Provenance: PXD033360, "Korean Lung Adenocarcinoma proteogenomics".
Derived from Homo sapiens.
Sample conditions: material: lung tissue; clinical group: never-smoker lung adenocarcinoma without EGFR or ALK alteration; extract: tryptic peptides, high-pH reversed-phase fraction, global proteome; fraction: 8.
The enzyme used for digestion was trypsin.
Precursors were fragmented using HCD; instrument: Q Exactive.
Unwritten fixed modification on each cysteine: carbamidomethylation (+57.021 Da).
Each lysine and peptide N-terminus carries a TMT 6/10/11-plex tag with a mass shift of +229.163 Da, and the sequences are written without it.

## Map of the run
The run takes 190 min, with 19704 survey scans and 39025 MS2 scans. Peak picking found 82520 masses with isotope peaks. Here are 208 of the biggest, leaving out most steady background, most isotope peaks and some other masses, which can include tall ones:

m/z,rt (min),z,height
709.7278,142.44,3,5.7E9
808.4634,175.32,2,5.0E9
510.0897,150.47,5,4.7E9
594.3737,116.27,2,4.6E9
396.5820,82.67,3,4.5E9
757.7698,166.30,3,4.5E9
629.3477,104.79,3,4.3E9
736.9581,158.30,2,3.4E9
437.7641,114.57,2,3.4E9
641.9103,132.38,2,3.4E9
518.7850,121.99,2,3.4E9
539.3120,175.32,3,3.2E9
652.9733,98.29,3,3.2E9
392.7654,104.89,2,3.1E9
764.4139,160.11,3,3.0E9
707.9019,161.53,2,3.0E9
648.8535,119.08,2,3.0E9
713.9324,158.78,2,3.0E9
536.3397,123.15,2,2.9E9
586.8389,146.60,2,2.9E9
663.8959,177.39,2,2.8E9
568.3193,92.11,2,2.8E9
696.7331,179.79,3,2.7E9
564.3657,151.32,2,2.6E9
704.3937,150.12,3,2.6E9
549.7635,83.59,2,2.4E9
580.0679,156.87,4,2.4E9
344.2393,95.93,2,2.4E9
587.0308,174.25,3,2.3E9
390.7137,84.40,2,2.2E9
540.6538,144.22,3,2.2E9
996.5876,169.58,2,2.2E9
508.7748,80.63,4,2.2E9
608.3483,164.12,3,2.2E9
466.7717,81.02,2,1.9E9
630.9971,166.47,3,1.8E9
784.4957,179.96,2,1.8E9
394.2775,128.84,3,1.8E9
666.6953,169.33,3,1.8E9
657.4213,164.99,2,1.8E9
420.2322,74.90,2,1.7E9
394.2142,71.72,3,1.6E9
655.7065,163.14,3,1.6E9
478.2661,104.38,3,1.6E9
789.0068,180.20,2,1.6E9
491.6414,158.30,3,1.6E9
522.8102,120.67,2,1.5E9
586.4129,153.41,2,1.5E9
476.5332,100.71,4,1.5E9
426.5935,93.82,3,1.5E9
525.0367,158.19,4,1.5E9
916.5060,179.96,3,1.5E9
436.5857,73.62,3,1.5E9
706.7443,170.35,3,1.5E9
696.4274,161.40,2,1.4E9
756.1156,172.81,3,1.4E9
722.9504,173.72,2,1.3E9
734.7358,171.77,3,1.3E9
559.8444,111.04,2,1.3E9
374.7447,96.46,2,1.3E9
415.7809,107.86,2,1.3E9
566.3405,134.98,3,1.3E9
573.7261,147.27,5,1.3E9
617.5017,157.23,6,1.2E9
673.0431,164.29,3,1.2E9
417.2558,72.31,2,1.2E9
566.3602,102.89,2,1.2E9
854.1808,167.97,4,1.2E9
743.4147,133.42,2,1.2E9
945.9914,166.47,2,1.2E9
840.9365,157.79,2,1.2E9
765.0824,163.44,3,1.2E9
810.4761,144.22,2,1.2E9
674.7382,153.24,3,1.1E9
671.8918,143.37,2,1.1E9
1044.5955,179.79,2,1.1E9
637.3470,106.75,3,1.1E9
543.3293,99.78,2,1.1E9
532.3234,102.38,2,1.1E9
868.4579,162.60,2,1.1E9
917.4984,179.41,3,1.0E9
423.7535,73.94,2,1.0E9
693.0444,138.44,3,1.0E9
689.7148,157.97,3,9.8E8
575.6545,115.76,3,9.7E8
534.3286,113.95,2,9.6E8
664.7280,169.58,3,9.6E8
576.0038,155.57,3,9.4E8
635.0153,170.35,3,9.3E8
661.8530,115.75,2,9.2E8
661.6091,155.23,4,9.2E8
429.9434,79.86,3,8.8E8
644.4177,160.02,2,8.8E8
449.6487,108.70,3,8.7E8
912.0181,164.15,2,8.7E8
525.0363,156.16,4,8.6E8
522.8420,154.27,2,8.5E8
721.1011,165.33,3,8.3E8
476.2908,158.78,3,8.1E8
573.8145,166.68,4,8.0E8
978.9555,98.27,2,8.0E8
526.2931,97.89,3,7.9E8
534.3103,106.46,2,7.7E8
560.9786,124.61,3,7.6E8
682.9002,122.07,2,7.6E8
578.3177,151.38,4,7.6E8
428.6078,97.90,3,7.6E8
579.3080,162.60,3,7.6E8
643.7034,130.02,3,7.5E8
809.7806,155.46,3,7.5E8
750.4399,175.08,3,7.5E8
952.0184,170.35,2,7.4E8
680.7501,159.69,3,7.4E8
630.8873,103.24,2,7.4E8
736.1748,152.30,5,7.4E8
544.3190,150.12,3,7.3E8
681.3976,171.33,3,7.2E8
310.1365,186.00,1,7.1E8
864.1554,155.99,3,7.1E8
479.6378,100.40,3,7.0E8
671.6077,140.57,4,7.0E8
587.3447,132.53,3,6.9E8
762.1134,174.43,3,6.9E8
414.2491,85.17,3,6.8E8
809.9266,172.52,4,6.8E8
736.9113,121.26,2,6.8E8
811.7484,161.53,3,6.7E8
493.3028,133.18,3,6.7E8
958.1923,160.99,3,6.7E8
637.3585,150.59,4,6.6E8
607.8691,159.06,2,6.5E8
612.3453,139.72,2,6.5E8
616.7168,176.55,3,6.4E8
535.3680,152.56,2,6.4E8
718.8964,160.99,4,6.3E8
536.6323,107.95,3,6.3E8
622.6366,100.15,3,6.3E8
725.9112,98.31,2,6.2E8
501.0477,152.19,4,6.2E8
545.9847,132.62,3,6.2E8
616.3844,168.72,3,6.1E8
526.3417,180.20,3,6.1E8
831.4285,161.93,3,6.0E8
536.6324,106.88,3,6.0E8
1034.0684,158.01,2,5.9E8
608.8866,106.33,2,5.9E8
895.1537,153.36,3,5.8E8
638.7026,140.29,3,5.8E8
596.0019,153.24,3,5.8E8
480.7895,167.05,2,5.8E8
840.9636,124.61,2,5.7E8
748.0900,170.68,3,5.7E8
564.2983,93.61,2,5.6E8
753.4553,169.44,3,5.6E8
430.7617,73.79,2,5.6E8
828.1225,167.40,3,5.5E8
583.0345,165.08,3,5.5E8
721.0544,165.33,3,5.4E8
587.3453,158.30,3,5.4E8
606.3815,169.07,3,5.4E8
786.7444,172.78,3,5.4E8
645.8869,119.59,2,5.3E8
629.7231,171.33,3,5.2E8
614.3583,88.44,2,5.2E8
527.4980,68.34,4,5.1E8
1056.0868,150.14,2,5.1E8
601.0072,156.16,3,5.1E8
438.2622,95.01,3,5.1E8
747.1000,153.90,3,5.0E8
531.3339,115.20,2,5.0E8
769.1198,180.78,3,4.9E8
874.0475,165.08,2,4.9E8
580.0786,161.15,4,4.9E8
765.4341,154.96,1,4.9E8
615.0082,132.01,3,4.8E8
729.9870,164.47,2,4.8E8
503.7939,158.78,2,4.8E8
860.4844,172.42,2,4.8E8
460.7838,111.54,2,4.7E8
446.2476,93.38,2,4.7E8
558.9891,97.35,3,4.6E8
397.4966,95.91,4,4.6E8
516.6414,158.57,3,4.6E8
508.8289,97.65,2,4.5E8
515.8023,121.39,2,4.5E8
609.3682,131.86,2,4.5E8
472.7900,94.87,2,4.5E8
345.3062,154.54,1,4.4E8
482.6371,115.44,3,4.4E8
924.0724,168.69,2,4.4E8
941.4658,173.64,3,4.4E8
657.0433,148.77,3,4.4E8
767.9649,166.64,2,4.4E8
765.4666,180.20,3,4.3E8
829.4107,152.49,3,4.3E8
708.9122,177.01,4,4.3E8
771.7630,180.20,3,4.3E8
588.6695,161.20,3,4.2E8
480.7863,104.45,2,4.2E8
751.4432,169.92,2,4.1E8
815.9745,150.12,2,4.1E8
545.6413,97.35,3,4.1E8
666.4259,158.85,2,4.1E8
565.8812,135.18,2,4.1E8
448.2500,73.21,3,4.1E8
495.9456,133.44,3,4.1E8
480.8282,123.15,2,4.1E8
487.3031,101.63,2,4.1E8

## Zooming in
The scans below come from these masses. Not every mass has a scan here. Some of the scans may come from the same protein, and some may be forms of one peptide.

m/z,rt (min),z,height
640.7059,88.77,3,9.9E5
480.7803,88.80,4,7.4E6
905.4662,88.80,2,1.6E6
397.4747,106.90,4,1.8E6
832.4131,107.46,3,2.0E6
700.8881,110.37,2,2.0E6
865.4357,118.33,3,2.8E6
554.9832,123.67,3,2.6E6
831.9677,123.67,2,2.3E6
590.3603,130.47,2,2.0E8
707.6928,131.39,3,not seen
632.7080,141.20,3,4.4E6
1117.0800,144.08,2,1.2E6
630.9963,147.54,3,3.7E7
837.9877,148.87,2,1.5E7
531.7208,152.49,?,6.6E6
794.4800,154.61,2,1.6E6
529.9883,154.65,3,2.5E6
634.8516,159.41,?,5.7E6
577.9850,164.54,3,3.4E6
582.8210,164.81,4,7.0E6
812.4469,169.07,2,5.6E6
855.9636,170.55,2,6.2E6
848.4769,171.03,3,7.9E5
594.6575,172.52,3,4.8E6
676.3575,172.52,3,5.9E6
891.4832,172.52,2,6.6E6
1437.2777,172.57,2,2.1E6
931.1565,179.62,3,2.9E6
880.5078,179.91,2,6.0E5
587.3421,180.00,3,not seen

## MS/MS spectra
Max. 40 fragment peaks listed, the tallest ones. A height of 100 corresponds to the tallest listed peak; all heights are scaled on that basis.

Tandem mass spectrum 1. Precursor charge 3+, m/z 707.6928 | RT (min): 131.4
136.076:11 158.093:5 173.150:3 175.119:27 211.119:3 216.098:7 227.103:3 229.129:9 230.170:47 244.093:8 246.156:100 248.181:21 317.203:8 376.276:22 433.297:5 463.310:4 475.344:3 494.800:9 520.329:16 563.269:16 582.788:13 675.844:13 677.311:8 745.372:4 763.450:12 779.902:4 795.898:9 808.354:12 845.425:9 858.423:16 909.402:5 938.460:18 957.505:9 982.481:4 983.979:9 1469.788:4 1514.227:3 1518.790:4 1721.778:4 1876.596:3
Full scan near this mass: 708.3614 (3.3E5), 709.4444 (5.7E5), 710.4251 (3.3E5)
Proposed peptide: SMDNMTVRVPETVADAR
Estimated confidence: near certain
Source protein: Adrenodoxin, mitochondrial (FDX1, P10109)
Peak identities: 246.156 y2; 230.170 intact tag; 175.119 y1; 938.460 b15(2+); 858.423 y8; 563.269 b3; 582.788 b8(2+); 808.354 b5; 845.425 b13(2+); 957.505 y9; 229.129 y2-NH3; 795.898 b12(2+); 317.203 b1; 677.311 b4; 909.402 b6; 158.093 y1-NH3; 779.902 y14(2+); 745.372 b11(2+); 227.103 internal PE

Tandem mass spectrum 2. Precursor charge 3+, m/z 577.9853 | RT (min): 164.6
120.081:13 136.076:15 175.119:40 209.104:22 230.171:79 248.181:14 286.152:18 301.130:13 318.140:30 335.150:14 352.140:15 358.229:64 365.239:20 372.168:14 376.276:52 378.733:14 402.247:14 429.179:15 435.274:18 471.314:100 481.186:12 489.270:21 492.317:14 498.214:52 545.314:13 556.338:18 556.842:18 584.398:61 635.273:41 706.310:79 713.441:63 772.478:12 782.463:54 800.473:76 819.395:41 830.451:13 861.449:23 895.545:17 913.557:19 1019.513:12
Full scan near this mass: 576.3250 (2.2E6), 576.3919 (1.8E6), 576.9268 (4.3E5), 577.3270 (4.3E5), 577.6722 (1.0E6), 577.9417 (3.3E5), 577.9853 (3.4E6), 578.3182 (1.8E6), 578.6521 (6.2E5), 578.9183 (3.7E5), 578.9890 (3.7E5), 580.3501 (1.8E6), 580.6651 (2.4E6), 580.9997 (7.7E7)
Proposed peptide: QLLESLLAHYCR
Estimated confidence: near certain
Source protein: GATOR2 complex protein WDR59 (WDR59, Q6PJI9)
Peak identities: 471.314 b2; 230.171 intact tag; 706.310 y5; 800.473 b5; 358.229 b1; 713.441 b4; 584.398 b3; 782.463 b5-H2O; 498.214 y3; 635.273 y4; 819.395 y6; 175.119 y1; 318.140 y4(2+); 209.104 internal AH; 913.557 b6; 435.274 internal LLAH; 895.545 b6-H2O; 136.076 immonium Y; 335.150 y2; 372.168 internal AHY; 301.130 internal HY; 481.186 y3-NH3; 772.478 a5; 1019.513 y8

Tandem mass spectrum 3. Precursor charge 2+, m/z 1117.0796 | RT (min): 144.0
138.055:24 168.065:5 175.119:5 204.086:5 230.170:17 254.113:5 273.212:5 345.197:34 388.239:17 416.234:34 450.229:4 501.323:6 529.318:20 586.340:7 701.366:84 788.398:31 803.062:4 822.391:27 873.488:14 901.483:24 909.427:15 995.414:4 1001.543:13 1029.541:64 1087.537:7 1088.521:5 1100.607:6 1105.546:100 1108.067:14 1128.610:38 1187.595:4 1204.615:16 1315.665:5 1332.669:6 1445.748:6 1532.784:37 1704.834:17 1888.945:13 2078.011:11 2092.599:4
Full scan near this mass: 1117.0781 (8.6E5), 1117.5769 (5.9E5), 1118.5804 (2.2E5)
Proposed peptide: DALGDSLQVPVSPSSTTSSR
Estimated confidence: near certain
Source protein: PALM2-AKAP2 fusion protein (PALM2AKAP2, Q9Y2D5)
Peak identities: 1105.546 y11; 701.366 b5; 1029.541 b8; 1128.610 b9; 1532.784 y15; 416.234 b2; 345.197 b1; 788.398 b6; 822.391 y8; 901.483 b7; 529.318 b3; 1704.834 y17; 388.239 a2; 230.170 intact tag; 1204.615 y12; 909.427 y9; 1108.067 p-H2O(2+); 873.488 a7; 1888.945 y19; 1001.543 a8; 586.340 b4; 1087.537 y11-H2O; 1332.669 y13; 501.323 a3; 1100.607 a9; 1445.748 y14; 175.119 y1; 1088.521 y11-NH3; 1187.595 y12-NH3; 450.229 y4

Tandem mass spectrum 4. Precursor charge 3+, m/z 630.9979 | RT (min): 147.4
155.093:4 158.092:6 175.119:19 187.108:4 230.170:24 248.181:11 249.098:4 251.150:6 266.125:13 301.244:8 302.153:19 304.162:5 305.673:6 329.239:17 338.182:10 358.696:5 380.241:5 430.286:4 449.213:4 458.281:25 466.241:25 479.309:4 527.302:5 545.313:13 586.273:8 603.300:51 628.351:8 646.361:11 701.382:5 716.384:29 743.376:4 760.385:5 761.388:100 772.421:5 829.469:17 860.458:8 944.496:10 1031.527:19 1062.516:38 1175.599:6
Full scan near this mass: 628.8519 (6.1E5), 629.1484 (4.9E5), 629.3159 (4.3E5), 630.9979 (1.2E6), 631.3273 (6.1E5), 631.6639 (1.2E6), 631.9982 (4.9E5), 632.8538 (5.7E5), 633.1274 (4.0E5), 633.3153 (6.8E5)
Proposed peptide: VESTDVSDLLHQYR
Estimated confidence: near certain
Source protein: Proteasome subunit beta type-8 (PSMB8, P28062)
Peak identities: 761.388 b5; 603.300 y4; 1062.516 b8; 716.384 y5; 466.241 y3; 458.281 b2; 230.170 intact tag; 1031.527 y8; 175.119 y1; 302.153 y4(2+); 829.469 y6; 329.239 b1; 545.313 b3; 266.125 internal HQ; 646.361 b4; 338.182 y2; 944.496 y7; 860.458 b6; 586.273 y4-NH3; 301.244 a1; 628.351 b4-H2O; 158.092 y1-NH3; 251.150 internal LH; 1175.599 b9; 527.302 b3-H2O; 358.696 y5(2+); 449.213 y3-NH3; 187.108 internal VS; 430.286 a2; 743.376 b5-H2O

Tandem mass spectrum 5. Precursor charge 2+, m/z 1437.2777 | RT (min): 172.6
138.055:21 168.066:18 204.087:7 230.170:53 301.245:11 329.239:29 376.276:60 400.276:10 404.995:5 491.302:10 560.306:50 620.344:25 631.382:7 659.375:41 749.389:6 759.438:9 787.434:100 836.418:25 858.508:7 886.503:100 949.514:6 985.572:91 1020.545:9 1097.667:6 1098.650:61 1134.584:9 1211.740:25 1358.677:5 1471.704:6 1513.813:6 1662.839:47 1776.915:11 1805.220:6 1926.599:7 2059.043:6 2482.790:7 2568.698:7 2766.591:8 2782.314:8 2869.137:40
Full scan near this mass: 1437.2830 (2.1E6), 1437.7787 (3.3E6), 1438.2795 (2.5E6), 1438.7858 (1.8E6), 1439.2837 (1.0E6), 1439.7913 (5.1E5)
Proposed peptide: VACVQVVIIPCGITNALSEEDK
Estimated confidence: near certain
Source protein: Bifunctional glutamate/proline--tRNA ligase (EPRS1, P07814)
Peak identities: 886.503 b6; 787.434 b5; 985.572 b7; 1098.650 b8; 376.276 y1; 230.170 intact tag; 560.306 b3; 659.375 b4; 329.239 b1; 1211.740 b9; 836.418 y5; 620.344 y3; 301.245 a1; 491.302 y2; 400.276 b2; 759.438 a5; 1134.584 y8; 1020.545 y7; 858.508 a6; 631.382 a4; 749.389 y4

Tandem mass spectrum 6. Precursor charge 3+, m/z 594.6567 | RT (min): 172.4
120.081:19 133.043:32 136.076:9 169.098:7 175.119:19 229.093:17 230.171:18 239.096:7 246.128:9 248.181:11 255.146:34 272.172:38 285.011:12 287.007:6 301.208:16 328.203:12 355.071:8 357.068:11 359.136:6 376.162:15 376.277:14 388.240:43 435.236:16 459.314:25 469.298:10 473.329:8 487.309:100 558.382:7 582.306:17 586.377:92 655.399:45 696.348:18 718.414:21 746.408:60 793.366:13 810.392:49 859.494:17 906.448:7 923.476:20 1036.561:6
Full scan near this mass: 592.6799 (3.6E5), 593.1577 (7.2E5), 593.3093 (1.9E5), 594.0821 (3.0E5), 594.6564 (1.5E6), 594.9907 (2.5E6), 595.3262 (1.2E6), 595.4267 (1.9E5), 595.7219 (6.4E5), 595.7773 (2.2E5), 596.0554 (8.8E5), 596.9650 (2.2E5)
Proposed peptide: ASVVCLLNNFYPR
Estimated confidence: near certain
Source protein: Immunoglobulin kappa light chain (P0DOX7) (or a close relative)
Peak identities: 487.309 b3; 586.377 b4; 746.408 b5; 810.392 y6; 388.240 b2; 272.172 y2; 255.146 y2-NH3; 133.043 immonium C(cam); 459.314 a3; 718.414 a5; 923.476 y7; 175.119 y1; 120.081 immonium F; 696.348 y5; 230.171 intact tag; 229.093 internal NN; 859.494 b6; 582.306 y4; 435.236 y3; 301.208 b1; 376.162 internal NNF; 793.366 y6-NH3; 469.298 b3-H2O; 136.076 immonium Y; 558.382 a4; 906.448 y7-NH3; 1036.561 y8

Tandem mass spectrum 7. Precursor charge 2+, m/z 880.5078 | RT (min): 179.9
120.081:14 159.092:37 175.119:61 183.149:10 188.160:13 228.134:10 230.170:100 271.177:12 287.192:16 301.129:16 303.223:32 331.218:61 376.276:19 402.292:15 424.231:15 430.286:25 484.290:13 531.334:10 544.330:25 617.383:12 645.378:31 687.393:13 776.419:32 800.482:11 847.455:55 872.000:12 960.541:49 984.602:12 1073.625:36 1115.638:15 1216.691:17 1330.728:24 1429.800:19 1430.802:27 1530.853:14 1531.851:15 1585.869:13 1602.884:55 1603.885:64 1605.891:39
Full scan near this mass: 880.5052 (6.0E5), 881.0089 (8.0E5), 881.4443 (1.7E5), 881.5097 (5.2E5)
Proposed peptide: TVNTMALLWNVLR
Estimated confidence: near certain
Source protein: Protein DOP1B (DOP1B, Q9Y3R5)
Peak identities: 230.170 intact tag; 331.218 b1; 175.119 y1; 847.455 b6; 960.541 b7; 159.092 immonium W; 1073.625 b8; 303.223 a1; 776.419 b5; 645.378 b4; 1430.802 y12+i; 430.286 b2; 544.330 b3; 1330.728 y11; 1429.800 y12; 1216.691 y10; 301.129 internal WN; 402.292 a2; 1115.638 y9; 484.290 y4-NH3; 687.393 y5; 872.000 p-NH3(2+); 984.602 y8; 617.383 a4; 271.177 y2-NH3; 800.482 y6

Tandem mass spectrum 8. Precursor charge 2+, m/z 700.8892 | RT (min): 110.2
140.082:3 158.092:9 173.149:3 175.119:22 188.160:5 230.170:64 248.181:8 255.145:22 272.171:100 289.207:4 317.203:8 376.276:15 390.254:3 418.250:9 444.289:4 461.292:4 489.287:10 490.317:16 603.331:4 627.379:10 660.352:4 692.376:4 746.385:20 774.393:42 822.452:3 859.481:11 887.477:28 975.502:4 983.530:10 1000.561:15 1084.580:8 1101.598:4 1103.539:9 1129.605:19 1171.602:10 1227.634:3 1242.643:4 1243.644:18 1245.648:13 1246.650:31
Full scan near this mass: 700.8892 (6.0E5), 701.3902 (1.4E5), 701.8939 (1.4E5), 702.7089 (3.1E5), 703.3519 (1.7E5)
Proposed peptide: STANGNLLEPR
Estimated confidence: near certain
Source protein: Nuclear envelope pore membrane protein POM 121 (POM121, Q96HA1) (or a close relative)
Peak identities: 272.171 y2; 230.170 intact tag; 774.393 b6; 887.477 b7; 255.145 y2-NH3; 175.119 y1; 1129.605 b9; 1000.561 b8; 859.481 a7; 489.287 b3; 983.530 y9; 627.379 y5; 158.092 y1-NH3; 418.250 b2; 1084.580 y10; 317.203 b1; 660.352 b5; 603.331 b4; 692.376 p-NH3(2+); 289.207 a1; 461.292 a3; 390.254 a2

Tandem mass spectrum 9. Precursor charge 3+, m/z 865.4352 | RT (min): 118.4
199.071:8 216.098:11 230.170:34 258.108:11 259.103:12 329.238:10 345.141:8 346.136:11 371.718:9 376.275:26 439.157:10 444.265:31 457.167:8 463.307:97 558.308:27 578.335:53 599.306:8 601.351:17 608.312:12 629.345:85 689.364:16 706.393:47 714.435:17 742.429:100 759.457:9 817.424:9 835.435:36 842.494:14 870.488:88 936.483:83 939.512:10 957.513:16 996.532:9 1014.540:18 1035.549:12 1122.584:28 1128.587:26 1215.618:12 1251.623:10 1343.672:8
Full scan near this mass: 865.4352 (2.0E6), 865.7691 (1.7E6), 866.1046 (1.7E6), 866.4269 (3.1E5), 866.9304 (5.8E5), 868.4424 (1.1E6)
Proposed peptide: VDNALQSGNSQESVTEQDSK
Estimated confidence: near certain
Source protein: Immunoglobulin kappa light chain (P0DOX7) (or a close relative)
Peak identities: 742.429 b5; 463.307 y2; 870.488 b6; 629.345 b4; 936.483 y6; 578.335 y3; 706.393 y4; 835.435 y5; 230.170 intact tag; 444.265 b2; 1122.584 y8; 558.308 b3; 1128.587 b9; 376.275 y1; 1014.540 b8; 601.351 a4; 714.435 a5; 689.364 y4-NH3; 957.513 b7; 842.494 a6; 1215.618 b10; 1035.549 y7; 259.103 internal SGN; 216.098 internal QS; 346.136 internal SGNS; 258.108 internal QE; 1251.623 y9; 329.238 b1; 939.512 b7-H2O; 817.424 y5-H2O; 996.532 b8-H2O; 1343.672 b11; 345.141 internal SQE

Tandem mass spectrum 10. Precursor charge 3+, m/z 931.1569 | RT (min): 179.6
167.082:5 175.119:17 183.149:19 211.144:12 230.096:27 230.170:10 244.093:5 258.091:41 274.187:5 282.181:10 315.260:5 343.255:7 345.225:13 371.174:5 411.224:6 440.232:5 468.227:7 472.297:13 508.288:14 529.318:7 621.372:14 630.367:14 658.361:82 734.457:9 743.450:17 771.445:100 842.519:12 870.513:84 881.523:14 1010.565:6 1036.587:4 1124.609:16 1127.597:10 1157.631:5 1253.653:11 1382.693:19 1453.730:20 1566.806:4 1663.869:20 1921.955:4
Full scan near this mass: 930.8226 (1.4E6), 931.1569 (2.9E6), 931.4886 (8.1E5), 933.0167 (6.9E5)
Proposed peptide: LEGELVPCPLAEENEFILYAVR isolated at M+1
Estimated confidence: near certain
Source protein: Sortilin-related receptor (SORL1, Q92673)
Peak identities: 771.445 b5; 870.513 b6; 658.361 b4; 258.091 internal PC; 230.096 internal PC-CO; 1453.730 y12; 1663.869 y14; 1382.693 y11; 183.149 internal PL-CO; 743.450 a5; 175.119 y1; 1124.609 y9; 508.288 y4; 630.367 a4; 621.372 y5; 881.523 y7; 345.225 y3; 472.297 b2; 842.519 a6; 211.144 internal PL; 1253.653 y10; 1127.597 b8; 282.181 internal PLA; 230.170 intact tag; 734.457 y6; 343.255 b1; 529.318 b3; 468.227 internal PCPL; 1010.565 y8; 411.224 internal PLAE; 274.187 y2; 371.174 internal CPL; 244.093 internal EN; 315.260 a1; 1566.806 y13

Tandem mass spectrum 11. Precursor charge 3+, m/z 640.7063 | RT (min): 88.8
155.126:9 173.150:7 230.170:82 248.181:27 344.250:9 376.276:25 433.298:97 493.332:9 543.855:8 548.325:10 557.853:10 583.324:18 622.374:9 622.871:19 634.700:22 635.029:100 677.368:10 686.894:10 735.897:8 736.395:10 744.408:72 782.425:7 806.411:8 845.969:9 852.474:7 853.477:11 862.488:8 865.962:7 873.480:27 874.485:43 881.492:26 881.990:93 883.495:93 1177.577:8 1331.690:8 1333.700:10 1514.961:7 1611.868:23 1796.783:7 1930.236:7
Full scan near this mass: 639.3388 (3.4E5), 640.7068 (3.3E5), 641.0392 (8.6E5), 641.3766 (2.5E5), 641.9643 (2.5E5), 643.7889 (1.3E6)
Proposed peptide: RKLEEEEDGK
Estimated confidence: near certain
Source protein: DNA topoisomerase 1 (TOP1, P11387)
Peak identities: 635.029 p-NH3(3+); 433.298 y2; 230.170 intact tag; 744.408 b8(2+); 376.276 y1; 634.700 p-H2O(3+); 677.368 y4; 736.395 b8-NH3(2+)+i; 548.325 y3; 557.853 b5(2+); 686.894 b7(2+); 622.374 b6(2+); 493.332 b4(2+); 1177.577 y8; 735.897 b8-NH3(2+); 806.411 y5

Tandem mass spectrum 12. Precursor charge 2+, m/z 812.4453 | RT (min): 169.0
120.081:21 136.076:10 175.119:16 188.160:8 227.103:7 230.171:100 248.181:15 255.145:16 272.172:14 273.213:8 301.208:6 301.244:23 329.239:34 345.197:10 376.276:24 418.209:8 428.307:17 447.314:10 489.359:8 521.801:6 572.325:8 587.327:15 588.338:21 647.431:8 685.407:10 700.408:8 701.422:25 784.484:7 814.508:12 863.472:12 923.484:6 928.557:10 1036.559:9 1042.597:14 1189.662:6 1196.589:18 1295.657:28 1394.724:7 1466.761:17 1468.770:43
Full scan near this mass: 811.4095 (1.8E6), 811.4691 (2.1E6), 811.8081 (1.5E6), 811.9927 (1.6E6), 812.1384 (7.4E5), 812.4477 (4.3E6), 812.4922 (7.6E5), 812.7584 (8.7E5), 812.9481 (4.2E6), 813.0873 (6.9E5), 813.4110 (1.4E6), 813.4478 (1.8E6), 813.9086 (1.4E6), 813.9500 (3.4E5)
Relative to scan 6, the neutral mass is about 158.07 Da lighter. Shared peaks include that scan's y1, y2 and y8. Shifted by that mass: scan 6's b3 to 329.239 (b1 here), b4 to 428.307 (b2 here), b5 to 588.338 (b3 here), b6 to 701.422 (b4 here).
Proposed peptide: VVCLLNNFYPR
Estimated confidence: near certain
Source protein: Immunoglobulin kappa light chain (P0DOX7) (or a close relative)
Peak identities: 230.171 intact tag; 329.239 b1; 1295.657 y10; 701.422 b4; 301.244 a1; 120.081 immonium F; 588.338 b3; 1196.589 y9; 428.307 b2; 175.119 y1; 255.145 y2-NH3; 272.172 y2; 1042.597 b7; 814.508 b5; 928.557 b6; 136.076 immonium Y; 1036.559 y8; 418.209 y3-NH3; 1189.662 b8

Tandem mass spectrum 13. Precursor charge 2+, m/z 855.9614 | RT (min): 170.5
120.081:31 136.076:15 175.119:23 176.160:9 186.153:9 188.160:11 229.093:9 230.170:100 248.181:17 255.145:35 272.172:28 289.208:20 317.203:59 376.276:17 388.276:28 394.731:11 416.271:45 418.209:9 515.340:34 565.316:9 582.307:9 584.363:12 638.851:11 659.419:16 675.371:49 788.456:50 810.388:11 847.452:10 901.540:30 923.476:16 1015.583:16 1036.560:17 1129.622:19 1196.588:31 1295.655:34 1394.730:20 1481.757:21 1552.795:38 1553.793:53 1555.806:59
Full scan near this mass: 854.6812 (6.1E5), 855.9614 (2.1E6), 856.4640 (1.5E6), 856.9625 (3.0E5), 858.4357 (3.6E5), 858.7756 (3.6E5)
Compared with scan 6, this peptide measures about 71.04 Da lighter. Recurring here: scan 6's y1, y2, y4, y6, y7 and y8. Moved by the same mass: scan 6's b2 to 317.203 (b1 here), b3 to 416.271 (b2 here), b4 to 515.340 (b3 here), b5 to 675.371 (b4 here), b6 to 788.456 (b5 here).
Proposed peptide: SVVCLLNNFYPR
Estimated confidence: near certain
Source protein: Immunoglobulin kappa light chain (P0DOX7) (or a close relative)
Peak identities: 230.170 intact tag; 317.203 b1; 788.456 b5; 675.371 b4; 416.271 b2; 255.145 y2-NH3; 1295.655 y10; 515.340 b3; 120.081 immonium F; 1196.588 y9; 901.540 b6; 388.276 a2; 272.172 y2; 175.119 y1; 289.208 a1; 1394.730 y11; 1129.622 b8; 1036.560 y8; 1015.583 b7; 923.476 y7; 136.076 immonium Y; 810.388 y6; 847.452 p-NH3(2+); 582.307 y4; 229.093 internal NN; 418.209 y3-NH3

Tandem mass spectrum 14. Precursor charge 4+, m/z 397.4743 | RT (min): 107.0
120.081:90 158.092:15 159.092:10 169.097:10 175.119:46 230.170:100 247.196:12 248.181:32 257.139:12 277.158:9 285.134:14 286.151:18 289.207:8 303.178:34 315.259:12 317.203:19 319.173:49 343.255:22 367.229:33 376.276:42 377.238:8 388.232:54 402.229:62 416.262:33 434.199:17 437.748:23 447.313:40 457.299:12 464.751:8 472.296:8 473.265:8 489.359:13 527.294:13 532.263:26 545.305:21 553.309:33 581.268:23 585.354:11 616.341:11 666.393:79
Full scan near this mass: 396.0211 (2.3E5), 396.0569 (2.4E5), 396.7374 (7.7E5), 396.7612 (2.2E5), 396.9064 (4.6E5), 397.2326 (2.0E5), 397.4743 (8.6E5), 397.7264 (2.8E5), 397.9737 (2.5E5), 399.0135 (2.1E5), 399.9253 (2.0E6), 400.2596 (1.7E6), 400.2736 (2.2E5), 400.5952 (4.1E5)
Proposed peptide: HWLHAPAELQR
Estimated confidence: near certain
Source protein: N-acyl-aromatic-L-amino acid amidohydrolase (carboxylate-forming) (ACY3, Q96HD9)
Peak identities: 230.170 intact tag; 666.393 b3; 402.229 b4(2+); 175.119 y1; 303.178 y2; 553.309 b2; 416.262 y3; 367.229 b1; 437.748 b5(2+); 545.305 y4; 286.151 y2-NH3; 158.092 y1-NH3; 527.294 y4-H2O; 616.341 y5; 169.097 internal AP; 159.092 immonium W; 277.158 b2(2+)

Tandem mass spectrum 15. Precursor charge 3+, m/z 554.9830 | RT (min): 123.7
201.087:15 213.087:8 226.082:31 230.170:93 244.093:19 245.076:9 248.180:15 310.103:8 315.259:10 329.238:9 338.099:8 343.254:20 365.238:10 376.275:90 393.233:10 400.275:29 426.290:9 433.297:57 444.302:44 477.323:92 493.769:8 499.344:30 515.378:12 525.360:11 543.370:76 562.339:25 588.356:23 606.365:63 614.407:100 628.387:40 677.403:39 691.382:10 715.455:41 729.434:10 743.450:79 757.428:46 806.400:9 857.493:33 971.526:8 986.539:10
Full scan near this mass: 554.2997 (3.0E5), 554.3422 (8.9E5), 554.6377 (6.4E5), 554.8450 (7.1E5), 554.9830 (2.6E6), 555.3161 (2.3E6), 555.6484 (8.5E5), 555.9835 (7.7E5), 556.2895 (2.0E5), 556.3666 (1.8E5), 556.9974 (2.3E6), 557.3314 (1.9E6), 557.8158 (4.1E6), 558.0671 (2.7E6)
Proposed peptide: LTVAENEAETK
Estimated confidence: near certain
Source protein: Bifunctional glutamate/proline--tRNA ligase (EPRS1, P07814)
Peak identities: 614.407 b4; 230.170 intact tag; 477.323 y2; 376.275 y1; 743.450 b5; 543.370 b3; 606.365 y3; 444.302 b2; 715.455 a5; 677.403 y4; 857.493 b6; 226.082 internal EN-H2O; 588.356 y3-H2O; 343.254 b1; 244.093 internal EN; 201.087 internal AE; 515.378 a3; 525.360 b3-H2O; 986.539 b7; 315.259 a1; 426.290 b2-H2O
Further peaks fit a co-eluting peptide: VAVEEVDEEGK (3+), giving 400.275 b2; 433.297 y2; 499.344 b3; 562.339 y3; 628.387 b4; 691.382 y4; 757.428 b5; 971.526 b7

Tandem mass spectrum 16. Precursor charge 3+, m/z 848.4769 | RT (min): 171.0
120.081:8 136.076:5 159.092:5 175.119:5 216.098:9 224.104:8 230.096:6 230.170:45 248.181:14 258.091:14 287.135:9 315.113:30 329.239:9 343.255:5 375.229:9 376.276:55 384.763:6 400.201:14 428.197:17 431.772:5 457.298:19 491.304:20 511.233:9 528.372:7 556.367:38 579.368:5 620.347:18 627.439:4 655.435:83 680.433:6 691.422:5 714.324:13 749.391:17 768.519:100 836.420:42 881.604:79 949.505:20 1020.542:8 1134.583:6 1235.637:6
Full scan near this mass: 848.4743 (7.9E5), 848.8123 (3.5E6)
Compared with scan 5, this peptide measures about 330.13 Da lighter. The peaks in common include scan 5's b1, y1, y2, y3, y4, y5, y7 and y8. Moved by the same mass: that scan's b5 to 457.298 (b2 here), b6 to 556.367 (b3 here), b7 to 655.435 (b4 here), b8 to 768.519 (b5 here), b9 to 881.604 (b6 here).
Proposed peptide: VQVVIIPCGITNALSEEDK
Estimated confidence: near certain
Source protein: Bifunctional glutamate/proline--tRNA ligase (EPRS1, P07814)
Peak identities: 768.519 b5; 655.435 b4; 881.604 b6; 376.276 y1; 230.170 intact tag; 836.420 y5; 556.367 b3; 315.113 internal PCG; 491.304 y2; 949.505 y6; 457.298 b2; 620.347 y3; 428.197 internal IPCG; 749.391 y4; 258.091 internal PC; 329.239 b1; 216.098 internal TN; 287.135 internal TNA; 1020.542 y7; 528.372 a3; 1235.637 y9; 1134.583 y8; 230.096 internal PC-CO; 627.439 a4

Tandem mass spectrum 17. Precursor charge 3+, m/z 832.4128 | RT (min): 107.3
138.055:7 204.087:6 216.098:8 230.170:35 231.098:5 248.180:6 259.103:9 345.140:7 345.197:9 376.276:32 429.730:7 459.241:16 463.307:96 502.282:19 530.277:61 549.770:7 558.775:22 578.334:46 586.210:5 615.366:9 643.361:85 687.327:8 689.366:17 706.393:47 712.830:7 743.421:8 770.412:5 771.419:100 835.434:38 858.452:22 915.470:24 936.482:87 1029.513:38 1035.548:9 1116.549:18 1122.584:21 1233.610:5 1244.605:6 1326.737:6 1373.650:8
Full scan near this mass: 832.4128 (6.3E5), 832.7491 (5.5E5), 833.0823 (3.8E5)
Compared with scan 9, the neutral mass is about 99.07 Da lighter. Recurring here: that scan's y1, y2, y3, y4, y5, y6, y7 and y8. Moved by the same mass: that scan's b2 to 345.197 (b1 here), b3 to 459.241 (b2 here), b4 to 530.277 (b3 here), b5 to 643.361 (b4 here), b6 to 771.419 (b5 here).
Proposed peptide: DNALQSGNSQESVTEQDSK
Estimated confidence: near certain
Source protein: Immunoglobulin kappa light chain (P0DOX7) (or a close relative)
Peak identities: 771.419 b5; 463.307 y2; 936.482 y6; 643.361 b4; 530.277 b3; 706.393 y4; 578.334 y3; 835.434 y5; 1029.513 b8; 230.170 intact tag; 376.276 y1; 915.470 b7; 858.452 b6; 1122.584 y8; 502.282 a3; 1116.549 b9; 689.366 y4-NH3; 459.241 b2; 259.103 internal SGN; 615.366 a4; 345.197 b1; 1035.548 y7; 1373.650 b11; 743.421 a5; 216.098 internal QS; 345.140 internal SQE; 1244.605 b10; 1233.610 y9-H2O; 231.098 internal TE

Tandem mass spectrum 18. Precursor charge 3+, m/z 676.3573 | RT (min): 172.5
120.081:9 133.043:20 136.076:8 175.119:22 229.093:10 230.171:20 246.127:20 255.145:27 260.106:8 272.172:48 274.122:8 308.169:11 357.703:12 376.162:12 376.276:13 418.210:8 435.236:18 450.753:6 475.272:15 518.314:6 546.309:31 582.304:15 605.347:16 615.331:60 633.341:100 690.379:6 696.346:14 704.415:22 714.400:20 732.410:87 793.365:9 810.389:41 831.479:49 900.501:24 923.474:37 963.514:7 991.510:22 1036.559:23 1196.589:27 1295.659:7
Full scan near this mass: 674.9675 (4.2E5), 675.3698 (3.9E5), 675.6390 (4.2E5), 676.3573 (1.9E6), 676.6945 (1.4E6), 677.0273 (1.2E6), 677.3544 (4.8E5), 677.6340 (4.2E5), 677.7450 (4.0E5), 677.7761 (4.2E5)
Compared with scan 6, the neutral mass is about 245.10 Da heavier. The two peak together, so the shorter may have broken off the longer in the ion source. The peaks in common include scan 6's y1, y2, y3, y4, y5, y6, y7 and y8. Shifted by that mass: scan 6's b1 to 546.309 (b4 here), b2 to 633.341 (b5 here), b3 to 732.410 (b6 here), b4 to 831.479 (b7 here), b5 to 991.510 (b8 here).
Proposed peptide: SGTASVVCLLNNFYPR
Estimated confidence: near certain
Source protein: Immunoglobulin kappa light chain (P0DOX7) (or a close relative)
Peak identities: 633.341 b5; 732.410 b6; 615.331 b5-H2O; 831.479 b7; 272.172 y2; 810.389 y6; 923.474 y7; 546.309 b4; 255.145 y2-NH3; 1196.589 y9; 1036.559 y8; 991.510 b8; 704.415 a6; 175.119 y1; 714.400 b6-H2O; 230.171 intact tag; 133.043 immonium C(cam); 246.127 internal CL-CO; 435.236 y3; 605.347 a5; 475.272 b3; 582.304 y4; 696.346 y5; 376.162 internal NNF; 229.093 internal NN; 120.081 immonium F; 793.365 y6-NH3; 136.076 immonium Y; 274.122 internal CL; 418.210 y3-NH3; 260.106 internal VC; 963.514 a8; 1295.659 y10; 518.314 a4

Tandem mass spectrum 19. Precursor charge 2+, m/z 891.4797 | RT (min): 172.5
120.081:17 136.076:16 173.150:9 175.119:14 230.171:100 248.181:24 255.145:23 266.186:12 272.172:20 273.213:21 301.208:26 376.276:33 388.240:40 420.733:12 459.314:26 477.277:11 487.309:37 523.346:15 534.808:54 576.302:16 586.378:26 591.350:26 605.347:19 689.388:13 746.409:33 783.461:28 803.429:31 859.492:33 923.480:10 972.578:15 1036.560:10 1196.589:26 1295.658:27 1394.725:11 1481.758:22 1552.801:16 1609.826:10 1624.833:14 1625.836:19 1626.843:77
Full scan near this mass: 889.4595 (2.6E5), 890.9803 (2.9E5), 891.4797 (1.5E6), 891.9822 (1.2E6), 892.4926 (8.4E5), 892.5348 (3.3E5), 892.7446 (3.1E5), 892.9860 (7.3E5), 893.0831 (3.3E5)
Same neutral mass as scan 6, at another charge and at about the same time. The peaks in common include that scan's b3, b4, b5, b6, y1, y2, y7 and y8.
Proposed peptide: ASVVCLLNNFYPR
Estimated confidence: near certain
Source protein: Immunoglobulin kappa light chain (P0DOX7) (or a close relative)
Peak identities: 230.171 intact tag; 388.240 b2; 487.309 b3; 746.409 b5; 859.492 b6; 1295.658 y10; 586.378 b4; 1196.589 y9; 301.208 b1; 459.314 a3; 255.145 y2-NH3; 1481.758 y12; 273.213 a1; 272.172 y2; 120.081 immonium F; 136.076 immonium Y; 972.578 b7; 175.119 y1; 1394.725 y11; 1036.560 y8; 923.480 y7

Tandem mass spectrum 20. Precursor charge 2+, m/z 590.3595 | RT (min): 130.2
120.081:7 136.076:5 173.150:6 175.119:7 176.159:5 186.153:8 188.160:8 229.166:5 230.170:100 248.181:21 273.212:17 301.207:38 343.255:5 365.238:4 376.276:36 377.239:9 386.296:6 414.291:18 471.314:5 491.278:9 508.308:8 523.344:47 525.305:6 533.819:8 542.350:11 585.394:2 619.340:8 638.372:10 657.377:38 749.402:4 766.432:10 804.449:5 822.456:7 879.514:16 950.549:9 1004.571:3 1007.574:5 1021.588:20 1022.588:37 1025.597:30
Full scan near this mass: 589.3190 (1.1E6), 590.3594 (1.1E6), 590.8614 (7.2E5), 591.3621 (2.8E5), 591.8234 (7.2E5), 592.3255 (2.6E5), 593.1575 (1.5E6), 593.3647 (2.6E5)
Proposed peptide: ALGADFK
Estimated confidence: toss-up
Alternative assignments: ALGDAFK - long shot
Two adjacent residues could be the other way round.
Peak identities, taking the likeliest candidate: 230.170 intact tag; 523.344 y2; 301.207 b1; 657.377 b5; 376.276 y1; 414.291 b2; 273.212 a1; 879.514 y6; 542.350 b4; 766.432 y5; 638.372 y3; 120.081 immonium F; 386.296 a2; 804.449 b6; 471.314 b3; 749.402 y5-NH3

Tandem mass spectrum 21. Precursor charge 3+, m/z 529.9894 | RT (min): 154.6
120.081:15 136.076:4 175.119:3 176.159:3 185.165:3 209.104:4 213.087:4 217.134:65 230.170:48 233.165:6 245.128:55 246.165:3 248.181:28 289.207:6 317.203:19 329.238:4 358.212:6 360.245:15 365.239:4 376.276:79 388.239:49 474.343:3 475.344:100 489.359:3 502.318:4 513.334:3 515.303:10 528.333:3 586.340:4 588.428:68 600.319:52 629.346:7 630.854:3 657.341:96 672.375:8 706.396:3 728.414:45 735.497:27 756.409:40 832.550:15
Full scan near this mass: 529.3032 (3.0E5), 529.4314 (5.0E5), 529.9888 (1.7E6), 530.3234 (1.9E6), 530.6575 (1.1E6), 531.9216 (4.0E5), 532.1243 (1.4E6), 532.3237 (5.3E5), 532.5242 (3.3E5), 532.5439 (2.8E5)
Proposed peptide: SAPDGVPFIVK
Estimated confidence: near certain
Source protein: Rho GTPase-activating protein 45 (ARHGAP45, Q92619)
Peak identities: 475.344 y2; 657.341 b5; 376.276 y1; 588.428 y3; 217.134 internal PF-CO; 245.128 internal PF; 600.319 b4; 388.239 b2; 230.170 intact tag; 728.414 a6; 756.409 b6; 735.497 y4; 317.203 b1; 360.245 a2; 832.550 y5; 120.081 immonium F; 629.346 a5; 289.207 a1; 358.212 internal PFI; 213.087 internal PD

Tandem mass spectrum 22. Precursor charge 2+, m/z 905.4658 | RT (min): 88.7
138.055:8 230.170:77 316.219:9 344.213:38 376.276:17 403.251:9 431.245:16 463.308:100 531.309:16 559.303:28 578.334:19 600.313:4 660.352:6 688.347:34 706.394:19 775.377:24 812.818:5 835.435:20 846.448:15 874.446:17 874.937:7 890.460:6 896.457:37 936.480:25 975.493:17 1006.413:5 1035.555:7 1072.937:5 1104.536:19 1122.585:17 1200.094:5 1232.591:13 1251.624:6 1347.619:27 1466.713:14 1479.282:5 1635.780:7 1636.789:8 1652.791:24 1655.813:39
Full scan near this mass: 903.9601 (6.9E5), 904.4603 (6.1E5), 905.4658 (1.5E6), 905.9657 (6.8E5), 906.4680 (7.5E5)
Relative to scan 17, this peptide measures about 685.30 Da lighter. Recurring here: scan 17's y1, y2, y3, y4, y5, y6, y7 and y8. Moved by the same mass: that scan's b8 to 344.213 (b1 here), b9 to 431.245 (b2 here), b10 to 559.303 (b3 here), b11 to 688.347 (b4 here).
Proposed peptide: NSQESVTEQDSK
Estimated confidence: near certain
Source protein: Immunoglobulin kappa light chain (P0DOX7) (or a close relative)
Peak identities: 463.308 y2; 230.170 intact tag; 344.213 b1; 896.457 p-H2O(2+); 688.347 b4; 559.303 b3; 1347.619 b10; 936.480 y6; 775.377 b5; 835.435 y5; 578.334 y3; 1104.536 b8; 706.394 y4; 1122.585 y8; 975.493 b7; 376.276 y1; 874.446 b6; 531.309 a3; 431.245 b2; 846.448 a6; 1466.713 y11; 1232.591 b9; 316.219 a1; 403.251 a2; 1035.555 y7; 660.352 a4; 1251.624 y9

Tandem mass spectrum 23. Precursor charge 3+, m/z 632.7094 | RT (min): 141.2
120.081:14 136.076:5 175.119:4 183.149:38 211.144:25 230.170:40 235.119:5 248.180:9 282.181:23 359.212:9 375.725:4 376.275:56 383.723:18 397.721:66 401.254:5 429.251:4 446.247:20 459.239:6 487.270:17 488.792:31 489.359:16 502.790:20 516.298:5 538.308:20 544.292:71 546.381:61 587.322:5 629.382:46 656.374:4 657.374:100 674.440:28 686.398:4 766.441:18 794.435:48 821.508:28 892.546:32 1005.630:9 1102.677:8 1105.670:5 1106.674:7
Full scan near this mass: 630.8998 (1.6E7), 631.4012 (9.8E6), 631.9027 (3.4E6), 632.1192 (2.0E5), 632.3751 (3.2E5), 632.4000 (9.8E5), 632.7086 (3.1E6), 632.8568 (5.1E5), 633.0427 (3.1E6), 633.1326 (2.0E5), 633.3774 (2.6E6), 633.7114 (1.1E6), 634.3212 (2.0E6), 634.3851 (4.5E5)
Proposed peptide: EQGIHPLAFQGLK
Estimated confidence: near certain
Source protein: Podocan (PODN, Q7Z5L7)
Peak identities: 657.374 b4; 544.292 b3; 397.721 b5(2+); 546.381 y3; 376.275 y1; 794.435 b5; 629.382 a4; 230.170 intact tag; 183.149 internal PL-CO; 892.546 y6; 821.508 y5; 674.440 y4; 211.144 internal PL; 282.181 internal PLA; 502.790 b7(2+); 446.247 b6(2+); 538.308 b8(2+); 766.441 a5; 487.270 b2; 489.359 y2; 120.081 immonium F; 1005.630 y7; 359.212 b1; 1102.677 y8; 235.119 internal HP; 516.298 a3; 429.251 internal PLAF

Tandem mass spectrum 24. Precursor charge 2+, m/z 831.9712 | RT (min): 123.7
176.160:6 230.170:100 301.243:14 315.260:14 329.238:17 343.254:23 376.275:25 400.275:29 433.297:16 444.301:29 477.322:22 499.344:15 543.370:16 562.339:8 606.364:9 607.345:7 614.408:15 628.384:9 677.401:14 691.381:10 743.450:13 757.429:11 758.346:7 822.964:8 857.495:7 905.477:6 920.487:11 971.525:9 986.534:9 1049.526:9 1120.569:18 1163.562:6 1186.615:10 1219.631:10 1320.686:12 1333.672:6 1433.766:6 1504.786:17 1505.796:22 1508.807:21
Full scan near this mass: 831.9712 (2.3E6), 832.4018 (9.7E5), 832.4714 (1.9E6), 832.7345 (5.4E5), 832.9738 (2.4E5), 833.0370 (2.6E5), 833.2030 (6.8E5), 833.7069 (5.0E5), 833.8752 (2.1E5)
Same neutral mass as scan 15, at another charge and at about the same time. The peaks in common include scan 15's b4, b5, b6, b7, y1, y2, y3 and y4.
Proposed peptide: LTVAENEAETK
Estimated confidence: near certain
Source protein: Bifunctional glutamate/proline--tRNA ligase (EPRS1, P07814)
Peak identities: 230.170 intact tag; 444.301 b2; 376.275 y1; 343.254 b1; 477.322 y2; 1120.569 y8; 543.370 b3; 614.408 b4; 315.260 a1; 677.401 y4; 743.450 b5; 1320.686 y10; 920.487 y6; 1219.631 y9; 1186.615 b9; 606.364 y3; 1049.526 y7; 986.534 b7; 822.964 p-H2O(2+); 857.495 b6
Further peaks fit a co-eluting peptide: VAVEEVDEEGK (2+), giving 400.275 b2; 433.297 y2; 499.344 b3; 562.339 y3; 628.384 b4; 691.381 y4; 757.429 b5; 905.477 y6; 971.525 b7; 1163.562 y8; 1333.672 y10

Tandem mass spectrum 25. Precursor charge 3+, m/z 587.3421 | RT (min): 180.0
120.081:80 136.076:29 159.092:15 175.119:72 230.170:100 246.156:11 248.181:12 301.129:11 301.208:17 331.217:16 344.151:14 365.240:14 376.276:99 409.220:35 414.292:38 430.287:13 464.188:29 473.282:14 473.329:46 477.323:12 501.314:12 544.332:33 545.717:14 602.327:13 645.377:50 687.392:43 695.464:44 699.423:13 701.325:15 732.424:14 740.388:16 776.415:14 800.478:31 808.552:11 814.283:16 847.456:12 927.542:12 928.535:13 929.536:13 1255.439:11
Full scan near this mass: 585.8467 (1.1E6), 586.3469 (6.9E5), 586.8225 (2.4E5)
Same neutral mass as scan 7, at another charge and at about the same time. Shared peaks include scan 7's b2, b3, b4, b5, b6, y1, y5 and y6.
Proposed peptide: TVNTMALLWNVLR
Estimated confidence: near certain
Source protein: Protein DOP1B (DOP1B, Q9Y3R5)
Peak identities: 230.170 intact tag; 175.119 y1; 645.377 b4; 687.392 y5; 544.332 b3; 800.478 y6; 331.217 b1; 159.092 immonium W; 776.415 b5; 430.287 b2; 501.314 y4; 847.456 b6

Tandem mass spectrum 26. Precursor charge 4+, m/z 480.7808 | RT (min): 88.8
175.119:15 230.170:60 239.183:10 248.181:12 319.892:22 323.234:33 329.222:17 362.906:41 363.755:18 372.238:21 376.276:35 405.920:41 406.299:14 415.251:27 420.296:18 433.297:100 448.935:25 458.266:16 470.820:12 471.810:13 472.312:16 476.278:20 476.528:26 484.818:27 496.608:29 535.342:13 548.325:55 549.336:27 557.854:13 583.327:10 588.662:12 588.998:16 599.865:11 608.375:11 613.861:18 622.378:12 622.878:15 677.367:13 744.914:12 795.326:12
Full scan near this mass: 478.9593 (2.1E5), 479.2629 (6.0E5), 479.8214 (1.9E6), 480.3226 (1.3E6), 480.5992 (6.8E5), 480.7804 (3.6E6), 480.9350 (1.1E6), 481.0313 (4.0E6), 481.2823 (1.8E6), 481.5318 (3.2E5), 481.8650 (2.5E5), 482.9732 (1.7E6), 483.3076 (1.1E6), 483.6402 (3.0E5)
The same neutral mass as scan 11, at another charge and at about the same time. Shared peaks include that scan's b5(2+), b6(2+), y1, y2, y3 and y4.
Proposed peptide: RKLEEEEDGK
Estimated confidence: near certain
Source protein: DNA topoisomerase 1 (TOP1, P11387)
Peak identities: 433.297 y2; 230.170 intact tag; 548.325 y3; 376.276 y1; 496.608 b8(3+); 484.818 b4-NH3(2+); 549.336 b5-NH3(2+); 415.251 b6(3+); 476.528 p-NH3(4+); 372.238 b5(3+); 476.278 p-H2O(4+); 363.755 b2-NH3(2+); 420.296 b3-NH3(2+); 613.861 b6-NH3(2+); 329.222 b4(3+); 458.266 b7(3+); 622.878 b6(2+)+i; 557.854 b5(2+); 677.367 y4; 622.378 b6(2+)

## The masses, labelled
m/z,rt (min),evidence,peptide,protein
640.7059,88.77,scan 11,RKLEEEEDGK,TOP1
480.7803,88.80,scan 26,RKLEEEEDGK,TOP1
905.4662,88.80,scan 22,NSQESVTEQDSK,Immunoglobulin kappa light chain (P0DOX7) (or a close relative)
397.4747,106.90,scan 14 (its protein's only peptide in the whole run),HWLHAPAELQR,ACY3 (rests on one peptide)
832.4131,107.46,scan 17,DNALQSGNSQESVTEQDSK,Immunoglobulin kappa light chain (P0DOX7) (or a close relative)
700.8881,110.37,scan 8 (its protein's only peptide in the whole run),STANGNLLEPR,POM121 (or a close relative) (rests on one peptide)
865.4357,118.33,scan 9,VDNALQSGNSQESVTEQDSK,Immunoglobulin kappa light chain (P0DOX7) (or a close relative)
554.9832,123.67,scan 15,LTVAENEAETK,EPRS1
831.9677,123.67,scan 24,LTVAENEAETK,EPRS1
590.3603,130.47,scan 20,ALGADFK (uncertain),-
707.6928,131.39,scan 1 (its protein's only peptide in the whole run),SMDNMTVRVPETVADAR,FDX1 (rests on one peptide)
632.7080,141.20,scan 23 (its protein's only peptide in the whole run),EQGIHPLAFQGLK,PODN (rests on one peptide)
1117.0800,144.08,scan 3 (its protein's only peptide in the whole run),DALGDSLQVPVSPSSTTSSR,PALM2AKAP2 (rests on one peptide)
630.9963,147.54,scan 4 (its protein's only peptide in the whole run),VESTDVSDLLHQYR,PSMB8 (rests on one peptide)
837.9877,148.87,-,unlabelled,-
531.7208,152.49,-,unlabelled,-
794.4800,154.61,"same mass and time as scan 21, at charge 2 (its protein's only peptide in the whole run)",SAPDGVPFIVK,ARHGAP45 (rests on one peptide)
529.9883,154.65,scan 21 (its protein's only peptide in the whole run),SAPDGVPFIVK,ARHGAP45 (rests on one peptide)
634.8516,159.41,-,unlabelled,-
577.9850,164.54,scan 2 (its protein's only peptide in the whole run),QLLESLLAHYCR,WDR59 (rests on one peptide)
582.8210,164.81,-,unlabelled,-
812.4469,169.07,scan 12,VVCLLNNFYPR,Immunoglobulin kappa light chain (P0DOX7) (or a close relative)
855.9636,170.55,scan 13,SVVCLLNNFYPR,Immunoglobulin kappa light chain (P0DOX7) (or a close relative)
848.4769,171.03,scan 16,VQVVIIPCGITNALSEEDK,EPRS1
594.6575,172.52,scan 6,ASVVCLLNNFYPR,Immunoglobulin kappa light chain (P0DOX7) (or a close relative)
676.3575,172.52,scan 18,SGTASVVCLLNNFYPR,Immunoglobulin kappa light chain (P0DOX7) (or a close relative)
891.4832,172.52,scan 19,ASVVCLLNNFYPR,Immunoglobulin kappa light chain (P0DOX7) (or a close relative)
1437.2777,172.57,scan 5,VACVQVVIIPCGITNALSEEDK,EPRS1
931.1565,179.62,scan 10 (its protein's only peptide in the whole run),LEGELVPCPLAEENEFILYAVR isolated at M+1,SORL1 (rests on one peptide)
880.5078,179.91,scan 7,TVNTMALLWNVLR,DOP1B
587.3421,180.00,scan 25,TVNTMALLWNVLR,DOP1B

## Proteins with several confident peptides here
- Scans 5, 15, 16 and 24: 3 peptides of Bifunctional glutamate/proline--tRNA ligase (EPRS1, P07814). These scans cover residues 1299-1320 and 1390-1400 of its 1512 residues.
- Scans 6, 9, 12, 13, 17, 18, 19 and 22: 7 peptides of Immunoglobulin kappa light chain (P0DOX7). These scans cover residues 127-142 and 150-169 of its 214 residues. Each could also come from a close relative.